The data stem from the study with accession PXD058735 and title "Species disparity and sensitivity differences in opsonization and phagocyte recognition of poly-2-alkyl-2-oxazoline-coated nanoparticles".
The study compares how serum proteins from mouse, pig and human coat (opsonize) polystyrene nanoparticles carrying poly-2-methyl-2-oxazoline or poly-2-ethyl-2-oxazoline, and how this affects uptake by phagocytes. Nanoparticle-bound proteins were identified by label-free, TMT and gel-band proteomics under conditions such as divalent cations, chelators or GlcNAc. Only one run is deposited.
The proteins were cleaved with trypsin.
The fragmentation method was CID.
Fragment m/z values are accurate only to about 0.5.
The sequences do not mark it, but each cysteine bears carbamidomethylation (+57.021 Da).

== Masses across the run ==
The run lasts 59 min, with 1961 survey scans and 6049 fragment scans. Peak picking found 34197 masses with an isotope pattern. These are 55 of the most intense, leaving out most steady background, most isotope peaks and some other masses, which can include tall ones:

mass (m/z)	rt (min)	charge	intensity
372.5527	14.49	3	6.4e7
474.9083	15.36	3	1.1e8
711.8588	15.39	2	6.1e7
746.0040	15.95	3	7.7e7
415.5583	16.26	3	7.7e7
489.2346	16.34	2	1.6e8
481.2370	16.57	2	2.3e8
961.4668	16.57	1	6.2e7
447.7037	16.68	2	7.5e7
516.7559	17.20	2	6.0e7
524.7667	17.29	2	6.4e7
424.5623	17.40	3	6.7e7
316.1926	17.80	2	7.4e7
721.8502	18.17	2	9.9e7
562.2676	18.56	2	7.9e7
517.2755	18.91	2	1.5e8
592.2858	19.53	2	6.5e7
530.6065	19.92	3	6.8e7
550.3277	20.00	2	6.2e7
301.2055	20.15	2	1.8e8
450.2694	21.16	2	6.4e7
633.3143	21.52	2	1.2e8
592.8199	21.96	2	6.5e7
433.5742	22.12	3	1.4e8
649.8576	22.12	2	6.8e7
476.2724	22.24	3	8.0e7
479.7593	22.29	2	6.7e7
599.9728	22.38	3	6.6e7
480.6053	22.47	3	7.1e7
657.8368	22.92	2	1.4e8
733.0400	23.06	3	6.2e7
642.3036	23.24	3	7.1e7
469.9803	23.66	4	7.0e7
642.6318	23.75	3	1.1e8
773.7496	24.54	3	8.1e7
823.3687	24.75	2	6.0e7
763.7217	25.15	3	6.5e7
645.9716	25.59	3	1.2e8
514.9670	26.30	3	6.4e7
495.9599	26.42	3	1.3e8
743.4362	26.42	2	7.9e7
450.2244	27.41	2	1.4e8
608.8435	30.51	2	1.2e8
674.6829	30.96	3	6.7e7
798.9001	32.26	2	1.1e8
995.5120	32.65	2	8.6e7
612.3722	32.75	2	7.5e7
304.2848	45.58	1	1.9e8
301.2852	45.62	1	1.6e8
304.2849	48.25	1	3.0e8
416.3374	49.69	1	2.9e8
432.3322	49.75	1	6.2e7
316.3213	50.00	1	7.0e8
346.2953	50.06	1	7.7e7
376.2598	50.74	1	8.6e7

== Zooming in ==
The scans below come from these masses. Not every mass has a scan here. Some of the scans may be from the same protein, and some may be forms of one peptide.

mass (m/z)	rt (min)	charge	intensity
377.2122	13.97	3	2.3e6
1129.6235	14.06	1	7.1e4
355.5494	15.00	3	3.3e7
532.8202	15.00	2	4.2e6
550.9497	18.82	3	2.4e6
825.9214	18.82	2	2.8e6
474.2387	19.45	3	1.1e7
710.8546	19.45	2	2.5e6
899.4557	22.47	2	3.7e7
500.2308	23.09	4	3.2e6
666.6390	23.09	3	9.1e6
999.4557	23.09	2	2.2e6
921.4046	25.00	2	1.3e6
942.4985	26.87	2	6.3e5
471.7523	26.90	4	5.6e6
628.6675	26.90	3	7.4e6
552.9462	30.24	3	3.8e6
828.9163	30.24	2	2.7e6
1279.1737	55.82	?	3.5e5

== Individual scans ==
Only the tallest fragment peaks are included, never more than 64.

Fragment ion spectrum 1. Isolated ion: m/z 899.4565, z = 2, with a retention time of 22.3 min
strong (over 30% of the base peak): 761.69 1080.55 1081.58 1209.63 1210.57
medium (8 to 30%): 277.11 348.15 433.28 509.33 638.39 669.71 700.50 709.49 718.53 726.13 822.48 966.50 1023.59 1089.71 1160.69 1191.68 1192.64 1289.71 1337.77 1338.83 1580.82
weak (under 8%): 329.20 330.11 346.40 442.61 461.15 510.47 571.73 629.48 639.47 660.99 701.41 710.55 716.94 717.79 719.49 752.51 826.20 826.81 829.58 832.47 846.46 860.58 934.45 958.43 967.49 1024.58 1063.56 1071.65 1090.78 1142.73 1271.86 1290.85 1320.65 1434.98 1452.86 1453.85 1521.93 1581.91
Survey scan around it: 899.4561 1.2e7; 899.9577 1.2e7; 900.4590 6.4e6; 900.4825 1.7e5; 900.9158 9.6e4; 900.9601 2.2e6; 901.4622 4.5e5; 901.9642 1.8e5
Fragment matches: y(3) +QAK 346.40, y(4) +Y 509.33, y(5) +E 638.39, y(6) +A 709.49, y(7) +L 822.48, y(9) +GS 966.50, y(10) +G 1023.59, y(11) +G 1080.55, y(12) +E 1209.63, y(13) +K 1337.77, y(13)++ 669.71, y(14)++ +L 726.13, y(15) +A 1521.93, y(15)++ 761.69, y(16)++ +E 826.20, b(2) +FE 277.11, b(3) +A 348.15, b(6) +LKE 718.53, b(8) +GG 832.47, b(11) +GSL 1089.71, b(12) +A 1160.69, b(13) +E 1289.71, b(14) +Y 1452.86, b(15) +Q 1580.82, y(3)-NH3 329.20, y(11)-NH3 1063.56, y(12)-H2O 1191.68, y(13)-NH3 1320.65, y(14)-H2O++ 716.94, y(15)-H2O++ 752.51, b(3)-H2O 330.11, b(6)-H2O 700.50, b(11)-H2O 1071.65, b(12)-H2O 1142.73, a(4) 433.28, y(4) iso1 510.47, y(5) iso1 639.47, y(6) iso1 710.55, b(6) iso1 719.49, y(9) iso1 967.49, y(10) iso1 1024.58, y(11) iso1 1081.58, b(11) iso1 1090.78, y(12) iso1 1210.57, b(13) iso1 1290.85, y(13) iso1 1338.83, b(15) iso1 1581.91
Candidates:
1. FEALKEGGGSLAEYQAK [confident]

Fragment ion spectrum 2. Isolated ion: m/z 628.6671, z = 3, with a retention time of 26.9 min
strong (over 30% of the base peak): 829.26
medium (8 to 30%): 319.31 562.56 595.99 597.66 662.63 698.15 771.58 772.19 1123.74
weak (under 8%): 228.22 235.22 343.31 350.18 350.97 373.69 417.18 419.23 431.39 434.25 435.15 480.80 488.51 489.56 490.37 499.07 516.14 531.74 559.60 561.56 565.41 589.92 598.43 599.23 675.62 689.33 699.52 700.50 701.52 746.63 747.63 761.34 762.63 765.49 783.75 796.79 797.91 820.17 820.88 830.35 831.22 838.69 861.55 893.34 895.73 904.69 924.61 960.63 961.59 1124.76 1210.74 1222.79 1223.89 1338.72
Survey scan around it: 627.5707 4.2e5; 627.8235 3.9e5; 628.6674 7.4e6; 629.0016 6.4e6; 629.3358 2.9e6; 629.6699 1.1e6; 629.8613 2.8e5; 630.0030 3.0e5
Fragment matches: y(3) +SGR 319.31, y(4) +D 434.25, y(6) +IK 675.62, y(7) +A 746.63, y(8) +D 861.55, y(9) +V 960.63, y(10) +Y 1123.74, y(11) +V 1222.79, y(13)++ +AT 698.15, y(14)++ +F 771.58, y(15)++ +D 829.26, y(16)++ +K 893.34, y(16)+++ 595.99, b(2) +VK 228.22, b(3) +D 343.31, b(8) 924.61, b(14)++ 783.75, y(14)-H2O++ 762.63, y(15)-H2O++ 820.17, y(10)++ or y(5) 562.56, y(12)++ or b(6) 662.63, y(7) iso1 747.63, y(9) iso1 961.59, y(10) iso1 1124.76, y(11) iso1 1223.89
Candidates:
1. VKDFATVYVDAIKDSGR [confident]

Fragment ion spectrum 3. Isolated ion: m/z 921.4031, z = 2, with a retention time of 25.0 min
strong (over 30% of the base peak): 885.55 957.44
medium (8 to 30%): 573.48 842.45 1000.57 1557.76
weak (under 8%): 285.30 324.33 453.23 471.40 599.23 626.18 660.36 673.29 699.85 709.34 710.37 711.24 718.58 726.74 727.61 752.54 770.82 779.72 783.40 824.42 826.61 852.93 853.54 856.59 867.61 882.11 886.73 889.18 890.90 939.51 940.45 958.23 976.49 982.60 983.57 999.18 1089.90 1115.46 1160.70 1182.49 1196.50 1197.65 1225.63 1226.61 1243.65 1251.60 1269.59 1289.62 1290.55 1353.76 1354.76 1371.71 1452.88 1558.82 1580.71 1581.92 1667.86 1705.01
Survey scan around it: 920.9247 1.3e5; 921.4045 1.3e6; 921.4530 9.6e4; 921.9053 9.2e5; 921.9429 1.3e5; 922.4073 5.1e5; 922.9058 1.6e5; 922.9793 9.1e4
Fragment matches: y(4) 573.48, y(5) +S 660.36, y(7) +PQ 885.55, y(8) +D 1000.57, y(9) +D 1115.46, y(10) +Q 1243.65, y(11) +Q 1371.71, y(12) +W 1557.76, b(2) +HF 285.30, b(3) +W 471.40, b(4) +Q 599.23, b(6) +QD 842.45, b(7) +D 957.44, b(9) +PQ 1182.49, b(10) +S 1269.59, b(13) +PWD 1667.86, y(7)-H2O 867.61, y(8)-H2O 982.60, y(10)-H2O 1225.63, y(11)-NH3 1354.76, b(3)-H2O 453.23, b(5)-NH3 710.37, b(7)-H2O 939.51, b(10)-H2O 1251.60, y(7) iso1 886.73, y(12) iso1 1558.82
Candidates:
1. HFWQQDDPQSPWDR [confident]

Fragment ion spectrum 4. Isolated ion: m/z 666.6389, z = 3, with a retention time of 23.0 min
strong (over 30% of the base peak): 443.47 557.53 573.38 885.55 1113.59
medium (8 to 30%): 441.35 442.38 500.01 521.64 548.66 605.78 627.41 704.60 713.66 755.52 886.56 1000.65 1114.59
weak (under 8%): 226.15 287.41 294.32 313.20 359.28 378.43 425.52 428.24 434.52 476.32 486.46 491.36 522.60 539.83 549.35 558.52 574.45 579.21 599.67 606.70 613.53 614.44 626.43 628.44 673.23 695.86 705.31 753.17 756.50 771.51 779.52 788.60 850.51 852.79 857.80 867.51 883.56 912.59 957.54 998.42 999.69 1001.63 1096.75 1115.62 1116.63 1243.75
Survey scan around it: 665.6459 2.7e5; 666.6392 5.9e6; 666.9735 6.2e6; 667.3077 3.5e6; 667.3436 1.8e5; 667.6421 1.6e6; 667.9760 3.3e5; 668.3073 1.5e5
Compared with scan 3, the neutral mass is about 156.10 Da heavier. Shared peaks include scan 3's y(4), y(7), y(8) and y(10). Shifted by that mass: that scan's b(2) to 441.35 (b(3) here), b(3) to 627.41 (b(4) here), b(4) to 755.52 (b(5) here), b(7) to 1113.59 (b(8) here).
Fragment matches: y(3) +WDR 476.32, y(4) +P 573.38, y(6) +QS 788.60, y(7) +P 885.55, y(7)++ 443.47, y(8) +D 1000.65, y(10) +QD 1243.75, y(12)++ +WQ 779.52, b(2) +RH 294.32, b(3) +F 441.35, b(4) +W 627.41, b(5) +Q 755.52, b(5)++ 378.43, b(6) +Q 883.56, b(7)++ +D 500.01, b(8) +D 1113.59, b(8)++ 557.53, b(9)++ +P 605.78, b(11)++ +QS 713.66, y(7)-H2O 867.51, b(11)-H2O++ 704.60, b(8)-H2O++ or b(8)-NH3++ 548.66, y(4) iso1 574.45, b(4) iso1 628.44, b(5) iso1 756.50, y(7) iso1 886.56, y(8) iso1 1001.63, b(8) iso1 1114.59
Candidates:
1. RHFWQQDDPQSPWDR [confident]

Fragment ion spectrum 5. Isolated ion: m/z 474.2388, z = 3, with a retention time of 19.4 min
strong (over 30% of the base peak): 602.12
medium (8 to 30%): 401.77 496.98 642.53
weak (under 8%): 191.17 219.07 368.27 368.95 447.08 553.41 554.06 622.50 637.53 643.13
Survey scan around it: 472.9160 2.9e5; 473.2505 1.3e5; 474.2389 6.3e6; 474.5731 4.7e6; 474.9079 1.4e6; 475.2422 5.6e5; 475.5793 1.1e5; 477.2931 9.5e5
Fragment matches: y(6)++ 368.27, y(9)++ +GAE 496.98, y(10)++ +L 553.41, y(11)++ +P 602.12, y(11)+++ 401.77, y(12)++ +A 637.53, b(2) +M(ox)A 219.07, a(2) 191.17
Candidates:
1. M(ox)APLGAEFREGAR [probable]

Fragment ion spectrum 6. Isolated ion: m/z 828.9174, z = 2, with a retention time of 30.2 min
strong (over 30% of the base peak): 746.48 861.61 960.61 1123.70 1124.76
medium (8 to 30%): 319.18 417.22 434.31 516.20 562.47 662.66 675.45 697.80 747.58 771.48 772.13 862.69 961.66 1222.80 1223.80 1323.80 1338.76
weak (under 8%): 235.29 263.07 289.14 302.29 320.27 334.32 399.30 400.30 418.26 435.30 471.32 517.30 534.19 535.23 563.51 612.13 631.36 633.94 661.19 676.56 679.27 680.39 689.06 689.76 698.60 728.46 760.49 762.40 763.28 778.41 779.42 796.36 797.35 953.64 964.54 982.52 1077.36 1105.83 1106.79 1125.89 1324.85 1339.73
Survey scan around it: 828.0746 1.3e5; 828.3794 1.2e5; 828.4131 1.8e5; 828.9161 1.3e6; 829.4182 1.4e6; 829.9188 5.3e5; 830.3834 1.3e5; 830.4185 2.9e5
Against scan 2, this peptide measures about 227.16 Da lighter. Recurring here: scan 2's y(6), y(7), y(8), y(9), y(10), y(11), y(13)++ and y(14)++.
Fragment matches: y(3) +SGR 319.18, y(4) +D 434.31, y(5) +K 562.47, y(6) +I 675.45, y(7) +A 746.48, y(8) +D 861.61, y(9) +V 960.61, y(10) +Y 1123.70, y(11) +V 1222.80, y(12) +T 1323.80, y(12)++ 662.66, y(13)++ +A 697.80, y(14)++ +F 771.48, b(2) +DF 263.07, b(3) +A 334.32, b(4) +T 435.30, b(7) +VYV 796.36, b(9) +DA 982.52, b(12) +IKD 1338.76, y(3)-NH3 302.29, y(7)-H2O 728.46, b(5)-H2O 516.20, b(7)-H2O 778.41, b(9)-H2O 964.54, a(2) 235.29, b(4)-H2O or y(4)-NH3 417.22, y(5) iso1 563.51, y(6) iso1 676.56, y(7) iso1 747.58, b(7)-H2O iso1 779.42, y(8) iso1 862.69, y(9) iso1 961.66, y(10) iso1 1124.76, y(12) iso1 1324.85, b(12) iso1 1339.73
Candidates:
1. DFATVYVDAIKDSGR [confident]

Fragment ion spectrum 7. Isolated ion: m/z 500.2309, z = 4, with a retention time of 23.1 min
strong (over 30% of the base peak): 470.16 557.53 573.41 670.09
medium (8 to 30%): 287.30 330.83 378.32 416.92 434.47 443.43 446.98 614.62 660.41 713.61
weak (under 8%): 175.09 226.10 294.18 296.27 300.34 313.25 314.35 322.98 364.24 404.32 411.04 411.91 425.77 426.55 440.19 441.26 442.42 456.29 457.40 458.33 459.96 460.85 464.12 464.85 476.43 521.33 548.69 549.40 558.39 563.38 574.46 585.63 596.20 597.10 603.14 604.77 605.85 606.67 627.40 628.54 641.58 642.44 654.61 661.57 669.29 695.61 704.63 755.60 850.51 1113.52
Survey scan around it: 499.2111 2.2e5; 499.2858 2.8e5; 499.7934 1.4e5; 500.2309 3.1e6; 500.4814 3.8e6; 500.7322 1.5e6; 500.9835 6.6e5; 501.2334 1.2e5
The same neutral mass as scan 4, at another charge and at about the same time. Recurring here: that scan's b(4), b(5)++, b(8), b(8)++, b(11)++, y(3), y(4) and y(7)++.
Fragment matches: y(1) +R 175.09, y(3) +WD 476.43, y(4) +P 573.41, y(4)++ 287.30, y(5) +S 660.41, y(5)++ 330.83, y(7)++ +PQ 443.43, y(14)+++ 614.62, b(2) +RH 294.18, b(3) +F 441.26, b(4) +W 627.40, b(4)++ 314.35, b(5)++ +Q 378.32, b(8) +QDD 1113.52, b(8)++ 557.53, b(10)++ +PQ 670.09, b(10)+++ 446.98, b(11)++ +S 713.61, y(5)-H2O 642.44, y(7)-H2O++ 434.47, y(4) iso1 574.46, b(4) iso1 628.54, y(5) iso1 661.57
Candidates:
1. RHFWQQDDPQSPWDR [confident]

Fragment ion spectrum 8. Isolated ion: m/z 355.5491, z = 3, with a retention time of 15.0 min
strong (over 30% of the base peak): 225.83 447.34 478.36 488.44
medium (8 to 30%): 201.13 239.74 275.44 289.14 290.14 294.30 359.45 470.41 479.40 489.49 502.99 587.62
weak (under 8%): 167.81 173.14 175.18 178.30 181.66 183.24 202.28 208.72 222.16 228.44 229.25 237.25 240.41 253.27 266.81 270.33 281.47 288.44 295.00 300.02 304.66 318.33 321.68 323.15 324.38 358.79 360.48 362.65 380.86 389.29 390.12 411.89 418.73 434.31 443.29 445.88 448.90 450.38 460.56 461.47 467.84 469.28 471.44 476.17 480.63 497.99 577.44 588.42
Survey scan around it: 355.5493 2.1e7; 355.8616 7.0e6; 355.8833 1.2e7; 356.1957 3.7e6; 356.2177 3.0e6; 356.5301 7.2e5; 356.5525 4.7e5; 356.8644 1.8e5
Fragment matches: y(1) +R 175.18, y(2) +L 288.44, y(3) +A 359.45, y(4) +E 488.44, y(5) +V 587.62, y(5)++ 294.30, b(4) 478.36, b(4)++ 239.74, b(5) +V 577.44, b(5)++ 289.14, y(4)-H2O 470.41, y(3) iso1 360.48, y(4)-H2O iso1 471.44, b(4) iso1 479.40, y(4) iso1 489.49, y(5) iso1 588.42
Candidates:
1. LRAHVEALR [confident]

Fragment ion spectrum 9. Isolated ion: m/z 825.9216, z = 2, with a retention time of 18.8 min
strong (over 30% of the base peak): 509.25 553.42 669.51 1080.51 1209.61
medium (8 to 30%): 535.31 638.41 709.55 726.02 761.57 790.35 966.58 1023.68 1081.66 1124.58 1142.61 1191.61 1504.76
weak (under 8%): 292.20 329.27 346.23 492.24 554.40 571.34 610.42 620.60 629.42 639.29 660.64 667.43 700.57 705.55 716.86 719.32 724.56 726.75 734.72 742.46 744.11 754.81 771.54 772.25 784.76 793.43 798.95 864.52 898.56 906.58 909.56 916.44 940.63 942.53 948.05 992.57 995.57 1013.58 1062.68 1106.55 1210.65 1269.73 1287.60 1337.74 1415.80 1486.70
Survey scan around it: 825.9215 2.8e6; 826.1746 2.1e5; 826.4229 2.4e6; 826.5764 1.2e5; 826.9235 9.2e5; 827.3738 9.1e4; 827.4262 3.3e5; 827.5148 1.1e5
Relative to scan 1, the neutral mass is about 147.07 Da lighter. The peaks in common include scan 1's y(9), y(10), y(11), y(12), y(13), y(13)++, y(14)++ and y(15)++. Shifted by that mass: scan 1's b(6) to 571.34 (b(5) here), b(11) to 942.53 (b(10) here), b(12) to 1013.58 (b(11) here), b(13) to 1142.61 (b(12) here).
Fragment matches: y(3) +QAK 346.23, y(4) +Y 509.25, y(5) +E 638.41, y(6) +A 709.55, y(8) +SL 909.56, y(9) +G 966.58, y(10) +G 1023.68, y(11) +G 1080.51, y(12) +E 1209.61, y(13) +K 1337.74, y(13)++ 669.51, y(14)++ +L 726.02, y(15)++ +A 761.57, b(5) 571.34, b(8) +GGG 742.46, b(10) +SL 942.53, b(11) +A 1013.58, b(12) +E 1142.61, b(15) +YQA 1504.76, y(3)-NH3 329.27, y(4)-NH3 492.24, y(12)-H2O 1191.61, b(5)-H2O 553.42, b(6)-H2O 610.42, b(7)-H2O 667.43, b(8)-H2O 724.56, b(11)-H2O 995.57, b(12)-H2O 1124.58, b(13)-H2O 1287.60, b(14)-H2O 1415.80, b(15)-H2O 1486.70, y(5) iso1 639.29, y(11) iso1 1081.66, y(12) iso1 1210.65
Candidates:
1. EALKEGGGSLAEYQAK [confident]

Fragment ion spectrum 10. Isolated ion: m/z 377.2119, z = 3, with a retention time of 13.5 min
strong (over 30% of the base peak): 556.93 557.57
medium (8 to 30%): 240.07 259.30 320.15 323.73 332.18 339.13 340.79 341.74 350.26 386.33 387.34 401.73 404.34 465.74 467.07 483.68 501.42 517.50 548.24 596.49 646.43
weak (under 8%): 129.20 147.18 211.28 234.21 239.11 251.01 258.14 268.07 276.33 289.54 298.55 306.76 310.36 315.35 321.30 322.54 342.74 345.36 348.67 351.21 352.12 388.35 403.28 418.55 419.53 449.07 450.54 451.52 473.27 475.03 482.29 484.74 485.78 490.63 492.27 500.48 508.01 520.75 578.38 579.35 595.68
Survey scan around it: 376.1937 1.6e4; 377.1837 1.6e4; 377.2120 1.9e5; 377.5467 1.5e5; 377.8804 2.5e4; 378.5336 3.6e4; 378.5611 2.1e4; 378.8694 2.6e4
Fragment matches: y(1) +K 147.18, y(2) +E 276.33, y(3) +Q 404.34, y(4) +L 517.50, y(5) +E 646.43, y(5)++ 323.73, y(8)++ +KVQ 501.42, y(3)-H2O 386.33, y(3)-NH3 387.34, y(4)++ or y(2)-NH3 259.30, y(3)-NH3 iso1 388.35
Candidates:
1. QKVQELQEK [confident]

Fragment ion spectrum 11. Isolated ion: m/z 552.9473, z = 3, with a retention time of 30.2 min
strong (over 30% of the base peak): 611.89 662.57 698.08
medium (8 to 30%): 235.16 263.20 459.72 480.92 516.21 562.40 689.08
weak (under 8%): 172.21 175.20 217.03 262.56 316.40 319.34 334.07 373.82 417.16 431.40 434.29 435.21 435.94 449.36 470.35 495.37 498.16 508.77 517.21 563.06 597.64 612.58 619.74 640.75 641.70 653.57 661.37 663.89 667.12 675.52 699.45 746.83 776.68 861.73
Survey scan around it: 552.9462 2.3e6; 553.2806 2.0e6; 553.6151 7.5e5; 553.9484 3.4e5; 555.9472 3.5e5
Same neutral mass as scan 6, at another charge and at about the same time. The peaks in common include that scan's b(3), b(4), y(3), y(4), y(5), y(8), y(12)++ and y(13)++.
Fragment matches: y(3) +SGR 319.34, y(4) +D 434.29, y(5) +K 562.40, y(7)++ +AI 373.82, y(8) +D 861.73, y(8)++ 431.40, y(9)++ +V 480.92, y(11)++ +VY 611.89, y(12)++ +T 662.57, y(13)++ +A 698.08, b(2) +DF 263.20, b(3) +A 334.07, b(4) +T 435.21, y(13)-H2O++ 689.08, y(13)-H2O+++ 459.72, b(5)-H2O 516.21, a(2) 235.16, b(5)-H2O iso1 517.21
Candidates:
1. DFATVYVDAIKDSGR [confident]

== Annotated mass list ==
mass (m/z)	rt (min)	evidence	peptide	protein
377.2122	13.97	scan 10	QKVQELQEK	APOA1
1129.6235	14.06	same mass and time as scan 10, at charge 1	QKVQELQEK	APOA1
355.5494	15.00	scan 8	LRAHVEALR	APOA1
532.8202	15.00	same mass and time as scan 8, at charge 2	LRAHVEALR	APOA1
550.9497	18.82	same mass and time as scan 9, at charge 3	EALKEGGGSLAEYQAK	APOA1
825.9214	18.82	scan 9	EALKEGGGSLAEYQAK	APOA1
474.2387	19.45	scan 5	M(ox)APLGAEFREGAR	APOA1
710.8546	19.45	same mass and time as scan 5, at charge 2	M(ox)APLGAEFREGAR	APOA1
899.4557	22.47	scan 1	FEALKEGGGSLAEYQAK	APOA1
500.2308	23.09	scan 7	RHFWQQDDPQSPWDR	APOA1
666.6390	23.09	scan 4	RHFWQQDDPQSPWDR	APOA1
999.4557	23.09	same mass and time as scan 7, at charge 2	RHFWQQDDPQSPWDR	APOA1
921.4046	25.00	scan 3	HFWQQDDPQSPWDR	APOA1
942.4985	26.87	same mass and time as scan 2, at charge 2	VKDFATVYVDAIKDSGR	APOA1
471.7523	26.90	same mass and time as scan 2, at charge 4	VKDFATVYVDAIKDSGR	APOA1
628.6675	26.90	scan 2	VKDFATVYVDAIKDSGR	APOA1
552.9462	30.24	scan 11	DFATVYVDAIKDSGR	APOA1
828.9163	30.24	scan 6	DFATVYVDAIKDSGR	APOA1
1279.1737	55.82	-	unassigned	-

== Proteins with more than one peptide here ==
- Scans 1, 2, 3, 4, 5, 6, 7, 8, 9, 10 and 11: 9 peptides of Apolipoprotein A-I (APOA1, P18648, Sus scrofa). These scans cover residues 19-50, 142-163, 175-183 and 201-217 of its 265 residues.